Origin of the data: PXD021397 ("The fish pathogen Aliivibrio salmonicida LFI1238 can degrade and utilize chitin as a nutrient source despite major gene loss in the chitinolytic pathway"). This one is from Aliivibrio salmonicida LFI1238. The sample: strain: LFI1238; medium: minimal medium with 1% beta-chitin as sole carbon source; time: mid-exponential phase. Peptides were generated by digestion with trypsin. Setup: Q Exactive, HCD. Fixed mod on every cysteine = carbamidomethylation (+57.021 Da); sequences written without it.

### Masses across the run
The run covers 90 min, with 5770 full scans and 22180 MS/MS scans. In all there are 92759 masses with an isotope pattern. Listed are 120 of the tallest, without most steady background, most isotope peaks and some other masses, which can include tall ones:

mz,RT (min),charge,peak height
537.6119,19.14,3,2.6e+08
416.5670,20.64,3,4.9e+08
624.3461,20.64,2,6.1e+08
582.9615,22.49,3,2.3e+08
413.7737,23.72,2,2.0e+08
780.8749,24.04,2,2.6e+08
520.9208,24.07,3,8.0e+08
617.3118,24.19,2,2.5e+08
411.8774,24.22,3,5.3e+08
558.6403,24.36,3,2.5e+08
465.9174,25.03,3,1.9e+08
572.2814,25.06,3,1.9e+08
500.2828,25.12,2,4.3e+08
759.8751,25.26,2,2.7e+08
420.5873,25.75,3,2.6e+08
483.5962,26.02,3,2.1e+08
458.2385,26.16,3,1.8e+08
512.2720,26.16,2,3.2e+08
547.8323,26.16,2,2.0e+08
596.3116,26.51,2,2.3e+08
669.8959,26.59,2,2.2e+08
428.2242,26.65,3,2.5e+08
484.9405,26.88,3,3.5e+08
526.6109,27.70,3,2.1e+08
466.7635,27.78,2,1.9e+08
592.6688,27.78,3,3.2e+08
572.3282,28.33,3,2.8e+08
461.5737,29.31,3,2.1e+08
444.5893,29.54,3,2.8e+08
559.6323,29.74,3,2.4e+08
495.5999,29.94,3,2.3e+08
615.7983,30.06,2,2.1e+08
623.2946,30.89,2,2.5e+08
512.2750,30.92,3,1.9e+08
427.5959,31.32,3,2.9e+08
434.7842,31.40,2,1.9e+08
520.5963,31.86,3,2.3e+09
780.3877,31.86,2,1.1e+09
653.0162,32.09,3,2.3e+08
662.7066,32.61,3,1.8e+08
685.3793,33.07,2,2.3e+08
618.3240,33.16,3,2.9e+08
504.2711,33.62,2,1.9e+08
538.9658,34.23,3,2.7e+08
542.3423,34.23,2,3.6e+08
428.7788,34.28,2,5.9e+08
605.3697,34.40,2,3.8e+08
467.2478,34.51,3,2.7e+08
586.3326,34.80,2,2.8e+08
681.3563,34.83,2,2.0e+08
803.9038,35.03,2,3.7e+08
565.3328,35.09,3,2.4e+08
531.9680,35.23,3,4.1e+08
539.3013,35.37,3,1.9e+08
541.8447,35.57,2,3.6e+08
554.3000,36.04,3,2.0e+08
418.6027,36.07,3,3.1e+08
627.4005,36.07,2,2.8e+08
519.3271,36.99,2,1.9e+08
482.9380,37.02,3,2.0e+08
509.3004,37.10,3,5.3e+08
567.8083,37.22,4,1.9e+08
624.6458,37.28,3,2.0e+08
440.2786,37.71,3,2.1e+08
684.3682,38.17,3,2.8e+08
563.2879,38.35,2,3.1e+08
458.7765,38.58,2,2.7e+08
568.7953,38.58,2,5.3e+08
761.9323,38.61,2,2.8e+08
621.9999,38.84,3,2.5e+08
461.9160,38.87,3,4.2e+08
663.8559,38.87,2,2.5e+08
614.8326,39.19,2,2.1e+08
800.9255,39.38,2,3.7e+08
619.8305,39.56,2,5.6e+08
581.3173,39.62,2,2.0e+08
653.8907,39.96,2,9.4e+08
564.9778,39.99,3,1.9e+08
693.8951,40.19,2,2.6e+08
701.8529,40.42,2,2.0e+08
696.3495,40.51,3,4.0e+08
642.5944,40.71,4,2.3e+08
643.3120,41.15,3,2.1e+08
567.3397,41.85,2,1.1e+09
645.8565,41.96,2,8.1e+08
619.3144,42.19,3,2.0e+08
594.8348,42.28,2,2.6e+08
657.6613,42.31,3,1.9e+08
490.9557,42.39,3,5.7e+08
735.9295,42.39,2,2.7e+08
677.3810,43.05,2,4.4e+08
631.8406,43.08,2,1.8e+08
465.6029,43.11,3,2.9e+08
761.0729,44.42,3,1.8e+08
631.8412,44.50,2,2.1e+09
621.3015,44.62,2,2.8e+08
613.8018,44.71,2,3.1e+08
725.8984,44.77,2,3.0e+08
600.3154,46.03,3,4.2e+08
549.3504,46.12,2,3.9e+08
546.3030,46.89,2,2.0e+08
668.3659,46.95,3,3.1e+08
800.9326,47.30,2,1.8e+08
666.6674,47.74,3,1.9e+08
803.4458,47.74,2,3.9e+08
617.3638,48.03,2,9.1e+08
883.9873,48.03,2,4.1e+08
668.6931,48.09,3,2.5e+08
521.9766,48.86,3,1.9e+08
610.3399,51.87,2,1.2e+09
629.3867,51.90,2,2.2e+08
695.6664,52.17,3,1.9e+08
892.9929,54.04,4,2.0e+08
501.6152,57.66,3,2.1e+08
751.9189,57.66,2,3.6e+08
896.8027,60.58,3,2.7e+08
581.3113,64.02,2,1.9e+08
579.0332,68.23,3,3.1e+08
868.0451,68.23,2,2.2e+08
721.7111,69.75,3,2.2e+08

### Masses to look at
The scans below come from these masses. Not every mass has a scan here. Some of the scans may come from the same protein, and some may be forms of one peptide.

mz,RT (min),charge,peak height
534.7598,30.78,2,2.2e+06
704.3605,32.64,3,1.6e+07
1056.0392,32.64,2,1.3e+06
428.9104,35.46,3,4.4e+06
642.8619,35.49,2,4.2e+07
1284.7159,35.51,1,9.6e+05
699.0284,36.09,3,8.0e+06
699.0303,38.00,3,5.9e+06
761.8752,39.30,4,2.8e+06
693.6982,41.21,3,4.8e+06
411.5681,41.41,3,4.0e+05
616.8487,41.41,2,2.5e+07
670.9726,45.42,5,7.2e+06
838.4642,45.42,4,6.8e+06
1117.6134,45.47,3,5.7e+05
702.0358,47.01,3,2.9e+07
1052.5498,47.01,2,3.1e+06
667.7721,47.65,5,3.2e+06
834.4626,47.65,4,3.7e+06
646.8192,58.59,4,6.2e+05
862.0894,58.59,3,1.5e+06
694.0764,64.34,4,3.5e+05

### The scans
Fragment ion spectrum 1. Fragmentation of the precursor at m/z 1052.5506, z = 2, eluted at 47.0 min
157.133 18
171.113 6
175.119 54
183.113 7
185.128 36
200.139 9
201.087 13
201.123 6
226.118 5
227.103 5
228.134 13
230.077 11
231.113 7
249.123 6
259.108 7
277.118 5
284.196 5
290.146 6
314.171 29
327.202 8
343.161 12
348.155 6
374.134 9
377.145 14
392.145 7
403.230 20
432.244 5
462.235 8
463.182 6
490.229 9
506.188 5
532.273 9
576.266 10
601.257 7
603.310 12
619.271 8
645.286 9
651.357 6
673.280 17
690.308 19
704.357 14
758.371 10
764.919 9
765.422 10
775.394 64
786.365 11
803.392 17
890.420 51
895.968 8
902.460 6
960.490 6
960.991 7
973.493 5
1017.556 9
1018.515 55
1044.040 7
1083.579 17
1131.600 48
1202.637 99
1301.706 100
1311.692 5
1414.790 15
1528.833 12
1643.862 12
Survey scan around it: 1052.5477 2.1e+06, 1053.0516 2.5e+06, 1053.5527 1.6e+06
Fragment annotation: [(175.119, "y1"), (290.146, "y2"), (403.230, "y3"), (532.273, "y4"), (603.310, "y5"), (704.357, "y6"), (775.394, "y7"), (890.420, "y8"), (1018.515, "y9"), (1131.600, "y10"), (1202.637, "y11"), (1301.706, "y12"), (651.357, "y12++"), (1414.790, "y13"), (1528.833, "y14"), (764.919, "y14++"), (1643.862, "y15"), (895.968, "y16++"), (960.490, "y17++"), (185.128, "b2"), (314.171, "b3"), (576.266, "b5"), (690.308, "b6"), (803.392, "b7"), (902.460, "b8"), (973.493, "b9"), (758.371, "y7-NH3"), (673.280, "b6-NH3"), (786.365, "b7-NH3"), (1311.692, "b12-H2O"), (157.133, "a2"), (1044.040, "p-NH3++"), (171.113, "internal-VA"), (200.139, "internal-NI-CO"), (201.087, "internal-AE"), (228.134, "internal-NI"), (230.077, "internal-DN"), (249.123, "internal-EF-CO"), (259.108, "internal-EF-H2O"), (277.118, "internal-EF"), (284.196, "internal-IVA"), (327.202, "internal-NIV"), (343.161, "internal-DNI"), (348.155, "internal-AEF"), (374.134, "internal-EFD-H2O"), (377.145, "internal-FDN"), (392.145, "internal-EFD"), (463.182, "internal-AEFD"), (490.229, "internal-FDNI"), (506.188, "internal-EFDN"), (765.422, "y14++ M+1"), (960.991, "y17++ M+1")]
Top candidate: LAEFDNIVALKDATAELDR 0.99
Source protein: 4-hydroxy-tetrahydrodipicolinate synthase (dapA, B6EJT2)

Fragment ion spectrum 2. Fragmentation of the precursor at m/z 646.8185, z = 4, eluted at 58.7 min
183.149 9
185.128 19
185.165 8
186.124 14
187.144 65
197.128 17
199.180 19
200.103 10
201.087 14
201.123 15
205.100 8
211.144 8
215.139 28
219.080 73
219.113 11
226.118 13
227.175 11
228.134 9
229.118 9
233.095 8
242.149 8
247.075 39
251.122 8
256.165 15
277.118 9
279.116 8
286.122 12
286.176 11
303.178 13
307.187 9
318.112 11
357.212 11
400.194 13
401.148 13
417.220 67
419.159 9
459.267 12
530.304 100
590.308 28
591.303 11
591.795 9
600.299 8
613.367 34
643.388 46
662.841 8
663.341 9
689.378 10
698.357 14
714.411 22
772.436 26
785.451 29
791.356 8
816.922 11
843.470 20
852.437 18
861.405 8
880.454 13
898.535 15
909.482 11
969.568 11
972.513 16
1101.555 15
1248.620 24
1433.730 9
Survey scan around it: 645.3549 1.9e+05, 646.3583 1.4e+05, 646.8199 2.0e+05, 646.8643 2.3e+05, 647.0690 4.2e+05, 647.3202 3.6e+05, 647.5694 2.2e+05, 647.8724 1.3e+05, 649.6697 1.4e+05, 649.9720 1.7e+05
Fragment annotation: [(303.178, "y2"), (417.220, "y3"), (530.304, "y4"), (643.388, "y5"), (772.436, "y6"), (843.470, "y7"), (972.513, "y8"), (1101.555, "y9"), (1248.620, "y10"), (1433.730, "y12"), (816.922, "y14++"), (852.437, "y15++"), (247.075, "b2"), (318.112, "b3"), (419.159, "b4"), (400.194, "y3-NH3"), (401.148, "b4-H2O"), (219.080, "a2"), (185.128, "internal-AL"), (186.124, "internal-GK"), (199.180, "internal-II-CO"), (200.103, "internal-AQ"), (201.087, "internal-EA"), (205.100, "internal-TM-CO"), (219.113, "internal-FA"), (227.175, "internal-II"), (228.134, "internal-IN"), (233.095, "internal-TM"), (251.122, "internal-MF-CO"), (256.165, "internal-ALA"), (277.118, "internal-FE"), (279.116, "internal-MF")]
Top candidate: DMATMFALAAQGKFEEAEIINQR 0.99
Source protein: 4-hydroxy-tetrahydrodipicolinate synthase (dapA, B6EJT2)

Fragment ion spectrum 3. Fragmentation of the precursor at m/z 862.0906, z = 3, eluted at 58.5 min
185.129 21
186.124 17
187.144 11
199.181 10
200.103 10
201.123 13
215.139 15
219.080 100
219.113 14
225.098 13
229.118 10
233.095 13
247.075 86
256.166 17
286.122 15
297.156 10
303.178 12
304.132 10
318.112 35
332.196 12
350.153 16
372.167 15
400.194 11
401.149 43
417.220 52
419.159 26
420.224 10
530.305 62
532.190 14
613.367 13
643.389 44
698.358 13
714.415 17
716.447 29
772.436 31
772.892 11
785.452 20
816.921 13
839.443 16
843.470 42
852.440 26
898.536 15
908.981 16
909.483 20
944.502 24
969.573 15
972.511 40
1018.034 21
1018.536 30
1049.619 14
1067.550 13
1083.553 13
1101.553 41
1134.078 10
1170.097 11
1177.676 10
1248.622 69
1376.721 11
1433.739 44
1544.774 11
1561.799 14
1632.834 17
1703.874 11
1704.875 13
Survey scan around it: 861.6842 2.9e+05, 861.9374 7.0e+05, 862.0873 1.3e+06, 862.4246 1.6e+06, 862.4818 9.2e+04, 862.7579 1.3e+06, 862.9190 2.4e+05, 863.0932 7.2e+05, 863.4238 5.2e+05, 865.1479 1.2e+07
Same neutral mass as scan 2, at another charge and at about the same time. Recurring here: that scan's y6, y7, y8, y9, y10, y12, y14++ and y15++.
Fragment annotation: [(303.178, "y2"), (417.220, "y3"), (530.305, "y4"), (643.389, "y5"), (772.436, "y6"), (843.470, "y7"), (972.511, "y8"), (1101.553, "y9"), (1248.622, "y10"), (1376.721, "y11"), (1433.739, "y12"), (1561.799, "y13"), (1632.834, "y14"), (816.921, "y14++"), (1703.874, "y15"), (852.440, "y15++"), (908.981, "y16++"), (944.502, "y17++"), (1018.034, "y18++"), (1083.553, "y19++"), (1134.078, "y20++"), (247.075, "b2"), (318.112, "b3"), (419.159, "b4"), (400.194, "y3-NH3"), (1544.774, "y13-NH3"), (772.892, "y13-NH3++"), (401.149, "b4-H2O"), (532.190, "b5-H2O"), (219.080, "a2"), (185.129, "internal-AL"), (186.124, "internal-GK"), (200.103, "internal-AQ"), (219.113, "internal-FA"), (233.095, "internal-TM"), (256.166, "internal-ALA"), (286.122, "internal-MAT-H2O"), (304.132, "internal-MAT"), (332.196, "internal-FAL"), (350.153, "internal-MFA"), (909.483, "y16++ M+1"), (1018.536, "y18++ M+1"), (1704.875, "y15 M+1")]
Top candidate: DMATMFALAAQGKFEEAEIINQR 0.99
Source protein: 4-hydroxy-tetrahydrodipicolinate synthase (dapA, B6EJT2)

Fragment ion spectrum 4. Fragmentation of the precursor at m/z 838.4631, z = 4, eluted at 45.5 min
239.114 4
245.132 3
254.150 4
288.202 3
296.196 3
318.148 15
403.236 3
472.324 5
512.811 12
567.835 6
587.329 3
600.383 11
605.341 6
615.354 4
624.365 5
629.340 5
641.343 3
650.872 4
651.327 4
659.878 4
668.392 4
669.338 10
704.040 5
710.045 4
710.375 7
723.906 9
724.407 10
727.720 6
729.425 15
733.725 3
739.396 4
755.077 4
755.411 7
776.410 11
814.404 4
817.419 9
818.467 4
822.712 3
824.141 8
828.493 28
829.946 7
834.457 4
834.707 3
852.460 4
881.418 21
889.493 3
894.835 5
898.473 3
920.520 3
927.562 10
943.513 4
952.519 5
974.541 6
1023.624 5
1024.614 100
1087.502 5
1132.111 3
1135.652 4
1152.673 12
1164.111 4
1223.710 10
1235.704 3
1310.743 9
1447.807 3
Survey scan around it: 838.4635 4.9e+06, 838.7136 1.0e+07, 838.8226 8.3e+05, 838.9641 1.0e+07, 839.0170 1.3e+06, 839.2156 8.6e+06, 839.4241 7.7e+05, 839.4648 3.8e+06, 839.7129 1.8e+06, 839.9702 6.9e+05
Fragment annotation: [(288.202, "y2"), (472.324, "y4"), (600.383, "y5"), (729.425, "y6"), (828.493, "y7"), (927.562, "y8"), (1024.614, "y9"), (512.811, "y9++"), (1152.673, "y10"), (1223.710, "y11"), (1310.743, "y12"), (1447.807, "y13"), (724.407, "y13++"), (1235.704, "y22++"), (824.141, "y22+++"), (894.835, "y24+++"), (318.148, "b3"), (669.338, "b6"), (881.418, "b8"), (852.460, "b15++"), (952.519, "b17++"), (710.045, "b19+++"), (733.725, "b20+++"), (1164.111, "b21++"), (776.410, "b21+++"), (1135.652, "y10-NH3"), (567.835, "y10-H2O++"), (254.150, "b3-CH4SO"), (605.341, "b6-CH4SO"), (651.327, "b6-H2O"), (817.419, "b8-CH4SO"), (943.513, "b17-H2O++"), (641.343, "a6"), (239.114, "internal-TH"), (296.196, "internal-PVV"), (710.375, "b19+++ M+1")]
Top candidate: LGM[+15.9949]ITHPDIRLPLTELSHSAQPVVEQALIR 0.99
Source protein: 4-hydroxy-tetrahydrodipicolinate synthase (dapA, B6EJT2)

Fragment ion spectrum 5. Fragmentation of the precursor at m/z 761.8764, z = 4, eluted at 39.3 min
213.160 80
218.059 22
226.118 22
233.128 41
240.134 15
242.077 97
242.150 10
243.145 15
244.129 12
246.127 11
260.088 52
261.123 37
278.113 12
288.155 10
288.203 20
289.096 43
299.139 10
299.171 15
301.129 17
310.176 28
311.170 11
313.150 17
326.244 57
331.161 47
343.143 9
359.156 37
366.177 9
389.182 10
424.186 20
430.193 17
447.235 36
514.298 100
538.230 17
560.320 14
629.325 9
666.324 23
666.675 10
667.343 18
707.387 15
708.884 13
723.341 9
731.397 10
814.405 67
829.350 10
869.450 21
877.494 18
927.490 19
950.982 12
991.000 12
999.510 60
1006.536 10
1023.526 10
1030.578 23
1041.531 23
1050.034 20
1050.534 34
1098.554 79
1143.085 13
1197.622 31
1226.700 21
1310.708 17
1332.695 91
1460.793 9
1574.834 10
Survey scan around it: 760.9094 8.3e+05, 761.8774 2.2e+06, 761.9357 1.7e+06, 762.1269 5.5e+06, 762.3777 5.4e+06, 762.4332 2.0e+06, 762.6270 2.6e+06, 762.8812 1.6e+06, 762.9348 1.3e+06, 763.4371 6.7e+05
Fragment annotation: [(310.176, "y2"), (447.235, "y3"), (560.320, "y4"), (707.387, "y5"), (877.494, "y7"), (1006.536, "y8"), (1332.695, "y11"), (1460.793, "y12"), (1574.834, "y13"), (869.450, "y14++"), (950.982, "y15++"), (999.510, "y16++"), (666.675, "y16+++"), (1050.034, "y17++"), (1143.085, "y19++"), (260.088, "b3"), (359.156, "b4"), (430.193, "b5"), (991.000, "y16-NH3++"), (242.077, "b3-H2O"), (829.350, "b9-H2O"), (331.161, "a4"), (226.118, "internal-SGV-H2O"), (244.129, "internal-SGV"), (288.155, "internal-SVT"), (289.096, "internal-AGC"), (424.186, "internal-PYY"), (538.230, "internal-PYYN"), (666.324, "internal-PYYNK"), (1050.534, "y17++ M+1")]
Top candidate: DSGVAGCLSVTPYYNKPTQEGLFLHYK 0.99
Source protein: 4-hydroxy-tetrahydrodipicolinate synthase (dapA, B6EJT2)
Probably co-isolated: VILVGNLGQDPEIR, charge 2, m/z 761.93; its peaks: b2 213.160, y2 288.203, b3 326.244, y4 514.298, y5 629.325, y7 814.405, y8 927.490, y9 1041.531, y10 1098.554, y11 1197.622, y12 1310.708

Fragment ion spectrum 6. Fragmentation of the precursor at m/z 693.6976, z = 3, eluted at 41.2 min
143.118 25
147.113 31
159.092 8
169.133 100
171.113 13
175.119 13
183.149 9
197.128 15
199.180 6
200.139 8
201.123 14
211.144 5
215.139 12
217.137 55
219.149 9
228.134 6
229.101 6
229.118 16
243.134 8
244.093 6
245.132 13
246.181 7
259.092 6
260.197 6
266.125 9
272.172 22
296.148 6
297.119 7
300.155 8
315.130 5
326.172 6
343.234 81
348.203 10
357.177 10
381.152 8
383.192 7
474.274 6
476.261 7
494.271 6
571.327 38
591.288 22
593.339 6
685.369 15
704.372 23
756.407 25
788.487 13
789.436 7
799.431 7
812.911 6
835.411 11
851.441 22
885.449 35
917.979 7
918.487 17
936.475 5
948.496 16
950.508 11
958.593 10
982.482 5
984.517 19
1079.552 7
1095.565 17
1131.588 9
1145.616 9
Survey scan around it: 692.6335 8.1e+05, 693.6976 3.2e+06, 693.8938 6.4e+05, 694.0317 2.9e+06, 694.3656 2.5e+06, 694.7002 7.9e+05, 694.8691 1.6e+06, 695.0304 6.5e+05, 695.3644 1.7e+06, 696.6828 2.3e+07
Fragment annotation: [(147.113, "y1"), (246.181, "y2"), (343.234, "y3"), (474.274, "y4"), (571.327, "y5"), (685.369, "y6"), (756.407, "y7"), (885.449, "y8"), (984.517, "y9"), (1131.588, "y10"), (812.911, "y14++"), (917.979, "y16++"), (245.132, "b2"), (835.411, "b7"), (948.496, "b8"), (1095.565, "b9"), (217.137, "a2"), (169.133, "internal-PV-CO"), (183.149, "internal-PL-CO"), (197.128, "internal-PV"), (201.123, "internal-DL-CO"), (211.144, "internal-PL"), (229.101, "internal-MP"), (229.118, "internal-DL"), (244.093, "internal-QD"), (266.125, "internal-HQ"), (297.119, "internal-EAN-H2O"), (300.155, "internal-VEA"), (315.130, "internal-EAN"), (348.203, "internal-PLH"), (357.177, "internal-QDL"), (381.152, "internal-HQD"), (476.261, "internal-PLHQ"), (591.288, "internal-PLHQD"), (704.372, "internal-PLHQDL")]
Top candidate: LMPLHQDLFVEANPMPVK 0.99
Source protein: 4-hydroxy-tetrahydrodipicolinate synthase (dapA, B6EJT2)

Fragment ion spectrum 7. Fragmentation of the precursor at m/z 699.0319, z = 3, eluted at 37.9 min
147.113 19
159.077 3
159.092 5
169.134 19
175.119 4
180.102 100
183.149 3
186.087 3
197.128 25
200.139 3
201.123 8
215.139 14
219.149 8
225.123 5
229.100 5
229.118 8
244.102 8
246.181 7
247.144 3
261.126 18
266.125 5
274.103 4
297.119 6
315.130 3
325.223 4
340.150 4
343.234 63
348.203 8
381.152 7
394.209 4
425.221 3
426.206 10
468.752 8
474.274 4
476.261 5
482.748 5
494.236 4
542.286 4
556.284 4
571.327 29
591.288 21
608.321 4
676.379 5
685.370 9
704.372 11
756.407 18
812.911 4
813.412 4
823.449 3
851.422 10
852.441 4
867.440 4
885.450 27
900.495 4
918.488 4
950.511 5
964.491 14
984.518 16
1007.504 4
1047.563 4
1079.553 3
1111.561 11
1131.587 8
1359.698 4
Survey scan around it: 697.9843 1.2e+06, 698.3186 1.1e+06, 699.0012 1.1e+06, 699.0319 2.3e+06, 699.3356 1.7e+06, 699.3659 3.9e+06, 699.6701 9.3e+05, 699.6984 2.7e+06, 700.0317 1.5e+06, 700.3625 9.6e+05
Against scan 6, the neutral mass is about 16.00 Da heavier. Recurring here: scan 6's y4, y5, y6, y7, y8, y9, y10 and y14++. Shifted by that mass: scan 6's b2 to 261.126, b8 to 964.491, b9 to 1111.561.
Fragment annotation: [(147.113, "y1"), (246.181, "y2"), (343.234, "y3"), (474.274, "y4"), (571.327, "y5"), (685.370, "y6"), (756.407, "y7"), (885.450, "y8"), (984.518, "y9"), (1131.587, "y10"), (1359.698, "y12"), (812.911, "y14++"), (261.126, "b2"), (608.321, "b5"), (426.206, "b7++"), (964.491, "b8"), (482.748, "b8++"), (1111.561, "b9"), (556.284, "b9++"), (325.223, "y3-H2O"), (867.440, "y8-H2O"), (197.128, "b2-CH4SO"), (900.495, "b8-CH4SO"), (1047.563, "b9-CH4SO"), (186.087, "internal-AN"), (201.123, "internal-DL-CO"), (219.149, "internal-FV-CO"), (229.100, "internal-PM"), (229.118, "internal-DL"), (247.144, "internal-FV"), (266.125, "internal-HQ"), (297.119, "internal-EAN-H2O"), (315.130, "internal-EAN"), (348.203, "internal-PLH"), (381.152, "internal-HQD"), (425.221, "internal-PMPV"), (476.261, "internal-PLHQ"), (494.236, "internal-LHQD"), (591.288, "internal-PLHQD"), (704.372, "internal-PLHQDL"), (813.412, "y14++ M+1")]
Top candidate: LM[+15.9949]PLHQDLFVEANPMPVK 0.99
Source protein: 4-hydroxy-tetrahydrodipicolinate synthase (dapA, B6EJT2)

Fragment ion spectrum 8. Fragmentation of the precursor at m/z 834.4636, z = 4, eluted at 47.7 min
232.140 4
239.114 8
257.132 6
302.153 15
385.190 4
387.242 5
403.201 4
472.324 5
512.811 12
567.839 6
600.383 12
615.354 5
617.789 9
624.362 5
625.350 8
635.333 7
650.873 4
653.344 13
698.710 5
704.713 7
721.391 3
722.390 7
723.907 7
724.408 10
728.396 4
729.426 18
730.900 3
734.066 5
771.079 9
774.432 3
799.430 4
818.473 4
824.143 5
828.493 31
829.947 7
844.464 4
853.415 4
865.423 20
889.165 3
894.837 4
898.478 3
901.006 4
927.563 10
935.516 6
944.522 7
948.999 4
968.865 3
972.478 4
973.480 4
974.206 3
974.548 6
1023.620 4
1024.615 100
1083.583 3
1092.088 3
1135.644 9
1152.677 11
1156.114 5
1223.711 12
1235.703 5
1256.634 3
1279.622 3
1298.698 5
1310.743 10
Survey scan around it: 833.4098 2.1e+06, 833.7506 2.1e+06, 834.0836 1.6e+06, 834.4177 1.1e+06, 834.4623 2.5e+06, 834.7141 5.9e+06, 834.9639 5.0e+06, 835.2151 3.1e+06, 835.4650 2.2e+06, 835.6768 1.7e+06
Against scan 4, this peptide measures about 16.00 Da lighter. Shared peaks include that scan's y9++, y10, y11, y12, y13++, y22++, y22+++ and y24+++. Moved by the same mass, divided by the ion's charge: that scan's b3 to 302.153, b6 to 653.344, b8 to 865.423, b15++ to 844.464, b17++ to 944.522.
Fragment annotation: [(472.324, "y4"), (600.383, "y5"), (729.426, "y6"), (828.493, "y7"), (927.563, "y8"), (1024.615, "y9"), (512.811, "y9++"), (1152.677, "y10"), (1223.711, "y11"), (1310.743, "y12"), (724.408, "y13++"), (1235.703, "y22++"), (824.143, "y22+++"), (894.837, "y24+++"), (974.206, "y26+++"), (302.153, "b3"), (653.344, "b6"), (865.423, "b8"), (844.464, "b15++"), (901.006, "b16++"), (944.522, "b17++"), (704.713, "b19+++"), (1092.088, "b20++"), (728.396, "b20+++"), (1156.114, "b21++"), (771.079, "b21+++"), (1135.644, "y10-NH3"), (567.839, "y10-H2O++"), (635.333, "b6-H2O"), (935.516, "b17-H2O++"), (625.350, "a6"), (239.114, "internal-TH"), (403.201, "internal-GMIT"), (974.548, "y26+++ M+1")]
Top candidate: LGMITHPDIRLPLTELSHSAQPVVEQALIR 0.99
Source protein: 4-hydroxy-tetrahydrodipicolinate synthase (dapA, B6EJT2)

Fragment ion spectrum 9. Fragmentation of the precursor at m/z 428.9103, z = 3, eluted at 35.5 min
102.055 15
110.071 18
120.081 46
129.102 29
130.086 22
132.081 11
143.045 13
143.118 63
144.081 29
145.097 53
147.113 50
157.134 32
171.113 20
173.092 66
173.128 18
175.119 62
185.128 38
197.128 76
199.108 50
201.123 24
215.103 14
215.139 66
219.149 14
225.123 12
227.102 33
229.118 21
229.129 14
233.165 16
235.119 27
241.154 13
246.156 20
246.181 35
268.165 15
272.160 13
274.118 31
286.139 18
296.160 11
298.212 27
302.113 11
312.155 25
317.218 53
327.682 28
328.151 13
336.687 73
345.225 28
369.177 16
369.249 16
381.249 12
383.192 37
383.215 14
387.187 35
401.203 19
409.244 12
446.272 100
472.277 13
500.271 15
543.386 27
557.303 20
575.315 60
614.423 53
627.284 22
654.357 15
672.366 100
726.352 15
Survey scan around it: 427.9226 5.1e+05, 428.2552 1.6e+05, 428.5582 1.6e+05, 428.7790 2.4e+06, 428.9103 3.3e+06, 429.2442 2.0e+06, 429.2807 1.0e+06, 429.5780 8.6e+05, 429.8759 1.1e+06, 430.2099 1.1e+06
Fragment annotation: [(175.119, "y1"), (246.156, "y2"), (345.225, "y3"), (446.272, "y4"), (575.315, "y5"), (672.366, "y6"), (336.687, "y6++"), (173.092, "b2"), (272.160, "b3"), (387.187, "b4"), (500.271, "b5"), (229.129, "y2-NH3"), (557.303, "y5-H2O"), (654.357, "y6-H2O"), (327.682, "y6-H2O++"), (369.177, "b4-H2O"), (145.097, "a2"), (472.277, "a5"), (286.139, "internal-AVD"), (328.151, "internal-PET"), (401.203, "internal-ETVA"), (102.055, "Imm-E")]
Top candidate: TAVDLLPETVAR 0.99
Source protein: 4-hydroxy-tetrahydrodipicolinate synthase (dapA, B6EJT2)

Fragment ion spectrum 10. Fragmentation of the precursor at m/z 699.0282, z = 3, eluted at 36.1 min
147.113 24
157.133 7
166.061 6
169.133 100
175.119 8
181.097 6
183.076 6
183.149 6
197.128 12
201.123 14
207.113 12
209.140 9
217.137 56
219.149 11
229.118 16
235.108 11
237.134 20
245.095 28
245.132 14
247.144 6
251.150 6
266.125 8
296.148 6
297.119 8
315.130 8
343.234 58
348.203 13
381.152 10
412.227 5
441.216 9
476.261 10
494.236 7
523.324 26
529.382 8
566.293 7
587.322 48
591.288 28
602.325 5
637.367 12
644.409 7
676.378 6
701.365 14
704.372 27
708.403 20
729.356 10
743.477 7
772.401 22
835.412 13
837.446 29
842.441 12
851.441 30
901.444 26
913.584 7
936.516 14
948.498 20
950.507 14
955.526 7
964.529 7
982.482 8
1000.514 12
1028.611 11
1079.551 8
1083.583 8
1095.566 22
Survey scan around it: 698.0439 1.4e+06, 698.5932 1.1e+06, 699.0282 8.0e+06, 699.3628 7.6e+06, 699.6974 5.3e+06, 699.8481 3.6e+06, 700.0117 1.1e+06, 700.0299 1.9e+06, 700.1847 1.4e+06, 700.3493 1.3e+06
Against scan 6, the neutral mass is about 15.99 Da heavier. Shared peaks include scan 6's b2, b7, b8, b9, y1 and y3. Shifted by that mass: that scan's y5 to 587.322, y6 to 701.365, y7 to 772.401, y8 to 901.444, y9 to 1000.514.
Fragment annotation: [(147.113, "y1"), (343.234, "y3"), (587.322, "y5"), (701.365, "y6"), (772.401, "y7"), (901.444, "y8"), (1000.514, "y9"), (245.132, "b2"), (835.412, "b7"), (948.498, "b8"), (1095.566, "b9"), (523.324, "y5-CH4SO"), (637.367, "y6-CH4SO"), (708.403, "y7-CH4SO"), (837.446, "y8-CH4SO"), (936.516, "y9-CH4SO"), (1083.583, "y10-CH4SO"), (982.482, "y17-H2O++"), (217.137, "a2"), (297.119, "internal-EAN-H2O"), (315.130, "internal-EAN"), (348.203, "internal-PLH"), (381.152, "internal-HQD"), (441.216, "internal-PM[+15.9949]PV"), (476.261, "internal-PLHQ"), (494.236, "internal-LHQD"), (591.288, "internal-PLHQD"), (704.372, "internal-PLHQDL")]
Top candidate: LMPLHQDLFVEANPM[+15.9949]PVK 0.99
Source protein: 4-hydroxy-tetrahydrodipicolinate synthase (dapA, B6EJT2)

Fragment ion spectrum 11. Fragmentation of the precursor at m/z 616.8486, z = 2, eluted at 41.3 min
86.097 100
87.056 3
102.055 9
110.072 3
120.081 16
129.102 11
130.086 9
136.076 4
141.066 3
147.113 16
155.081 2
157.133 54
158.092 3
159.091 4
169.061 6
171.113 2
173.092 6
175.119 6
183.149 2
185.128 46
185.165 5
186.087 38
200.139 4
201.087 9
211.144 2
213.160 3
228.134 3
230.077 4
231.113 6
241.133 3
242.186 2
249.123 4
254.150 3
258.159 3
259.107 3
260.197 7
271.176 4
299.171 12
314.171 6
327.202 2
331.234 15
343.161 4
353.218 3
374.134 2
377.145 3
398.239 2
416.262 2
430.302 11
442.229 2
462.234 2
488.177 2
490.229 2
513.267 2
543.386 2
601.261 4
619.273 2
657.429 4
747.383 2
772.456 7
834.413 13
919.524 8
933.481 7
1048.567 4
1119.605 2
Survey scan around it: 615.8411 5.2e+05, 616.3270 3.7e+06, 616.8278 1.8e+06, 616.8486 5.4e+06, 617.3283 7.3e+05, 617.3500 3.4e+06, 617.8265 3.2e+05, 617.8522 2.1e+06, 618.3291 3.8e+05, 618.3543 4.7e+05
Relative to scan 1, this peptide measures about 871.40 Da lighter. The peaks in common include scan 1's b2 and b3. Moved by the same mass: scan 1's y9 to 147.113 (y1 here), y10 to 260.197 (y2 here), y11 to 331.234 (y3 here), y12 to 430.302 (y4 here), y13 to 543.386 (y5 here).
Fragment annotation: [(147.113, "y1"), (260.197, "y2"), (331.234, "y3"), (430.302, "y4"), (543.386, "y5"), (657.429, "y6"), (772.456, "y7"), (919.524, "y8"), (1048.567, "y9"), (1119.605, "y10"), (185.128, "b2"), (314.171, "b3"), (129.102, "y1-H2O"), (130.086, "y1-NH3"), (242.186, "y2-H2O"), (157.133, "a2"), (171.113, "internal-VA"), (173.092, "internal-AE-CO"), (185.165, "internal-IV-CO"), (200.139, "internal-NI-CO"), (201.087, "internal-AE"), (213.160, "internal-IV"), (228.134, "internal-NI"), (230.077, "internal-DN"), (327.202, "internal-NIV"), (343.161, "internal-DNI"), (377.145, "internal-FDN"), (442.229, "internal-DNIV"), (490.229, "internal-FDNI"), (86.097, "Imm-L/I"), (87.056, "Imm-N"), (102.055, "Imm-E"), (120.081, "Imm-F")]
Top candidate: LAEFDNIVALK 0.99
Source protein: 4-hydroxy-tetrahydrodipicolinate synthase (dapA, B6EJT2)
Probably co-isolated: ANIVSEAMGALR, charge 2, m/z 616.33; its peaks: y1 175.119, b2 186.087, b3 299.171, b4 398.239, y4 416.262, y7 747.383, y8 834.413, y9 933.481

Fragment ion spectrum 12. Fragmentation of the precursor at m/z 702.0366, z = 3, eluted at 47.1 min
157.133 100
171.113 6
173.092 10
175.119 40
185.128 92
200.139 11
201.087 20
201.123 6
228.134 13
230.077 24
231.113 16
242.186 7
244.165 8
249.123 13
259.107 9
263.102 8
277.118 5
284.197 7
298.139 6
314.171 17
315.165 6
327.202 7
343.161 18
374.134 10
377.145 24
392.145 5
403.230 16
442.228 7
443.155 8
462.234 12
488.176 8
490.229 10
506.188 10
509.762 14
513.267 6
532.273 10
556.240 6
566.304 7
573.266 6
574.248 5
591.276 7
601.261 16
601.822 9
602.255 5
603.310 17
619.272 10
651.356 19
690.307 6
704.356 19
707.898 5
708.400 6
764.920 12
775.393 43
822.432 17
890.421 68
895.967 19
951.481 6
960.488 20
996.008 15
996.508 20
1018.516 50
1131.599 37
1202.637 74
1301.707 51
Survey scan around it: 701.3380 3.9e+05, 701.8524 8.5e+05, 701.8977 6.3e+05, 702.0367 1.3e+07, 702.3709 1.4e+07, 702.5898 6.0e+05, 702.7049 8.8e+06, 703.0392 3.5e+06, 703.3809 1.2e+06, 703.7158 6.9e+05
Same neutral mass as scan 1, in a different charge state and at about the same time. Shared peaks include that scan's y9, y10, y11, y12, y12++, y14++, y16++ and y17++.
Fragment annotation: [(175.119, "y1"), (403.230, "y3"), (532.273, "y4"), (603.310, "y5"), (704.356, "y6"), (775.393, "y7"), (890.421, "y8"), (1018.516, "y9"), (509.762, "y9++"), (1131.599, "y10"), (566.304, "y10++"), (1202.637, "y11"), (601.822, "y11++"), (1301.707, "y12"), (651.356, "y12++"), (707.898, "y13++"), (764.920, "y14++"), (822.432, "y15++"), (895.967, "y16++"), (960.488, "y17++"), (996.008, "y18++"), (185.128, "b2"), (314.171, "b3"), (690.307, "b6"), (951.481, "y17-H2O++"), (157.133, "a2"), (171.113, "internal-VA"), (173.092, "internal-AT"), (200.139, "internal-NI-CO"), (201.087, "internal-AE"), (228.134, "internal-NI"), (230.077, "internal-DN"), (242.186, "internal-LK"), (249.123, "internal-EF-CO"), (259.107, "internal-EF-H2O"), (263.102, "internal-FD"), (277.118, "internal-EF"), (284.197, "internal-IVA"), (315.165, "internal-KDA"), (327.202, "internal-NIV"), (343.161, "internal-DNI"), (374.134, "internal-EFD-H2O"), (377.145, "internal-FDN"), (392.145, "internal-EFD"), (442.228, "internal-DNIV"), (490.229, "internal-FDNI"), (506.188, "internal-EFDN"), (708.400, "y13++ M+1"), (996.508, "y18++ M+1")]
Top candidate: LAEFDNIVALKDATAELDR 0.99
Source protein: 4-hydroxy-tetrahydrodipicolinate synthase (dapA, B6EJT2)

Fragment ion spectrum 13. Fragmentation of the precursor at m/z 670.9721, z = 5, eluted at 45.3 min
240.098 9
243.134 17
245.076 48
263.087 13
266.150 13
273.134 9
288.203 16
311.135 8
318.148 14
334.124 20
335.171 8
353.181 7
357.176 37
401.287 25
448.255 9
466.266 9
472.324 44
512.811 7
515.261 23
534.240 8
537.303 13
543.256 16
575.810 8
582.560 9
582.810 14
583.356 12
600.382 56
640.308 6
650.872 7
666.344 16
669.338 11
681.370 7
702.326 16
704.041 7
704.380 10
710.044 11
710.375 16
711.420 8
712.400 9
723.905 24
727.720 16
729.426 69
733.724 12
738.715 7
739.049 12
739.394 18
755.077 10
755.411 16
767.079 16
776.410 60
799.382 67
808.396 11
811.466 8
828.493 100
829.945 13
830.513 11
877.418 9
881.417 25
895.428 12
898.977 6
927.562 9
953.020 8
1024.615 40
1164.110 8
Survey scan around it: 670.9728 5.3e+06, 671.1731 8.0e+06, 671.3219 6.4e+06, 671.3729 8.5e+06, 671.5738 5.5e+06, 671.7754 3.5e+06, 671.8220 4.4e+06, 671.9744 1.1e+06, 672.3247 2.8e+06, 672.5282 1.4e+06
Same neutral mass as scan 4, in a different charge state and at about the same time. Recurring here: that scan's y2, y4, y5, y6, y7, y8, y9 and y9++.
Fragment annotation: [(288.203, "y2"), (401.287, "y3"), (472.324, "y4"), (600.382, "y5"), (729.426, "y6"), (828.493, "y7"), (927.562, "y8"), (1024.615, "y9"), (512.811, "y9++"), (318.148, "b3"), (669.338, "b6"), (335.171, "b6++"), (881.417, "b8"), (575.810, "b10++"), (710.044, "b19+++"), (733.724, "b20+++"), (1164.110, "b21++"), (776.410, "b21+++"), (583.356, "y5-NH3"), (711.420, "y6-H2O"), (712.400, "y6-NH3"), (811.466, "y7-NH3"), (710.375, "b19+++ M+1")]
Top candidate: LGM[+15.9949]ITHPDIRLPLTELSHSAQPVVEQALIR 0.90
Source protein: 4-hydroxy-tetrahydrodipicolinate synthase (dapA, B6EJT2)
Probably co-isolated: LENWPPASIAED, charge 2, m/z 671.32; its peaks: b2 243.134, y2 263.087, y3 334.124, b3 357.176, y5 534.240, b4 543.256, b5 640.308, y7 702.326, y8 799.382, b7 808.396, b8 895.428

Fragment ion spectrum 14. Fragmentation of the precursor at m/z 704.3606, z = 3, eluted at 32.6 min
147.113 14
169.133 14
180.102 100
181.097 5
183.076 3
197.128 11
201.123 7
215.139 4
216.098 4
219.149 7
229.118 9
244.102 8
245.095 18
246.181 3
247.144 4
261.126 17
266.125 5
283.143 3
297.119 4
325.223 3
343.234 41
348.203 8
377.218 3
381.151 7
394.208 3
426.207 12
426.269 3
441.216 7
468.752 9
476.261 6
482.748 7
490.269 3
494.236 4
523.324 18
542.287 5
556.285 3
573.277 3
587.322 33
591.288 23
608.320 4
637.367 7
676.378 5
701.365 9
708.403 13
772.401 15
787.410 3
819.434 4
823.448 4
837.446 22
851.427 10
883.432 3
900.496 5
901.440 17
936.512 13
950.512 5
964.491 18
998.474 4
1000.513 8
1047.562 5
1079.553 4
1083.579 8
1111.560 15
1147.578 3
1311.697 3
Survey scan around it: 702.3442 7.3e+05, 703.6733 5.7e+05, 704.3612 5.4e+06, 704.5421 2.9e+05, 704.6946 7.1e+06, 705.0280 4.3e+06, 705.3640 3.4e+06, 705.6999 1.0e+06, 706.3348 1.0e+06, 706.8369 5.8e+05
Against scan 7, the neutral mass is about 15.99 Da heavier. The peaks in common include that scan's b7++, b8, b8++, b9, b9++, y1, y2 and y3. Moved by the same mass: that scan's y4 to 490.269, y5 to 587.322, y6 to 701.365, y7 to 772.401, y8 to 901.440.
Fragment annotation: [(147.113, "y1"), (246.181, "y2"), (343.234, "y3"), (490.269, "y4"), (587.322, "y5"), (701.365, "y6"), (772.401, "y7"), (901.440, "y8"), (1000.513, "y9"), (1147.578, "y10"), (261.126, "b2"), (608.320, "b5"), (426.207, "b7++"), (964.491, "b8"), (482.748, "b8++"), (1111.560, "b9"), (556.285, "b9++"), (325.223, "y3-H2O"), (426.269, "y4-CH4SO"), (523.324, "y5-CH4SO"), (637.367, "y6-CH4SO"), (708.403, "y7-CH4SO"), (837.446, "y8-CH4SO"), (883.432, "y8-H2O"), (936.512, "y9-CH4SO"), (1083.579, "y10-CH4SO"), (1311.697, "y12-CH4SO"), (197.128, "b2-CH4SO"), (787.410, "b7-CH4SO"), (900.496, "b8-CH4SO"), (1047.562, "b9-CH4SO"), (348.203, "internal-PLH"), (381.151, "internal-HQD"), (441.216, "internal-PM[+15.9949]PV"), (476.261, "internal-PLHQ"), (494.236, "internal-LHQD"), (591.288, "internal-PLHQD")]
Top candidate: LM[+15.9949]PLHQDLFVEANPM[+15.9949]PVK 0.99
Source protein: 4-hydroxy-tetrahydrodipicolinate synthase (dapA, B6EJT2)

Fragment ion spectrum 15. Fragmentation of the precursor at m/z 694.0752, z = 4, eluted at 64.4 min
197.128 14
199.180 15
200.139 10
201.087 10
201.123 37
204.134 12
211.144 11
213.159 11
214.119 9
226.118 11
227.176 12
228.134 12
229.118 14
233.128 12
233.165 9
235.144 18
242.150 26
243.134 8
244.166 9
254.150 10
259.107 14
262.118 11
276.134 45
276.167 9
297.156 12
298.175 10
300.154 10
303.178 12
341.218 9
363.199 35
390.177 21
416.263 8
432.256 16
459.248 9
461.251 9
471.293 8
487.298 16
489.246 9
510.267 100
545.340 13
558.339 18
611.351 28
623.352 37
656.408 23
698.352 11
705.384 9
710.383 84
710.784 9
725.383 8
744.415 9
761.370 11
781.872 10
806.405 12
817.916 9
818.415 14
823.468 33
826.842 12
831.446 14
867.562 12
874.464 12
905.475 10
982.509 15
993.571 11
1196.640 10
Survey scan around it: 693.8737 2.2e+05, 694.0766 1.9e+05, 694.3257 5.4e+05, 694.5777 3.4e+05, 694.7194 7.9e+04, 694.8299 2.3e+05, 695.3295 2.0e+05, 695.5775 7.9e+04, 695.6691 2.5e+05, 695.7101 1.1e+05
Fragment annotation: -
Top candidate: no reliable match

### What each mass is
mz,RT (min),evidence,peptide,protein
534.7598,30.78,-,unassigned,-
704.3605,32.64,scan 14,LM[+15.9949]PLHQDLFVEANPM[+15.9949]PVK,dapA
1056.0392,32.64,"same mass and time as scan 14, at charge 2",LM[+15.9949]PLHQDLFVEANPM[+15.9949]PVK,dapA
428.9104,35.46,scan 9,TAVDLLPETVAR,dapA
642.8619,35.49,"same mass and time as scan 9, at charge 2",TAVDLLPETVAR,dapA
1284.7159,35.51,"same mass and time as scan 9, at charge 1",TAVDLLPETVAR,dapA
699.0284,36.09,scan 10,LMPLHQDLFVEANPM[+15.9949]PVK,dapA
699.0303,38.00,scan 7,LM[+15.9949]PLHQDLFVEANPMPVK,dapA
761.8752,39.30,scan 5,DSGVAGCLSVTPYYNKPTQEGLFLHYK,dapA
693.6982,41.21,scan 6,LMPLHQDLFVEANPMPVK,dapA
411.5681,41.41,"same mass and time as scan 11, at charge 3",LAEFDNIVALK,dapA
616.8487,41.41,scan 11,LAEFDNIVALK,dapA
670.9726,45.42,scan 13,LGM[+15.9949]ITHPDIRLPLTELSHSAQPVVEQALIR,dapA
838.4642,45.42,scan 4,LGM[+15.9949]ITHPDIRLPLTELSHSAQPVVEQALIR,dapA
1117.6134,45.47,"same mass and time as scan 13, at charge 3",LGM[+15.9949]ITHPDIRLPLTELSHSAQPVVEQALIR,dapA
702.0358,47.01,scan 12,LAEFDNIVALKDATAELDR,dapA
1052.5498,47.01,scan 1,LAEFDNIVALKDATAELDR,dapA
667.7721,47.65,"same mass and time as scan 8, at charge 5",LGMITHPDIRLPLTELSHSAQPVVEQALIR,dapA
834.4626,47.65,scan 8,LGMITHPDIRLPLTELSHSAQPVVEQALIR,dapA
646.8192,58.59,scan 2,DMATMFALAAQGKFEEAEIINQR,dapA
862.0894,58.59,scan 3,DMATMFALAAQGKFEEAEIINQR,dapA
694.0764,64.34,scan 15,unassigned,-

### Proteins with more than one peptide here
- Scans 1, 2, 3, 4, 5, 6, 7, 8, 9, 10, 11, 12, 13 and 14: 7 peptides of 4-hydroxy-tetrahydrodipicolinate synthase (dapA, B6EJT2). These scans cover residues 94-120, 139-169, 213-253 and 259-288 of its 293 residues.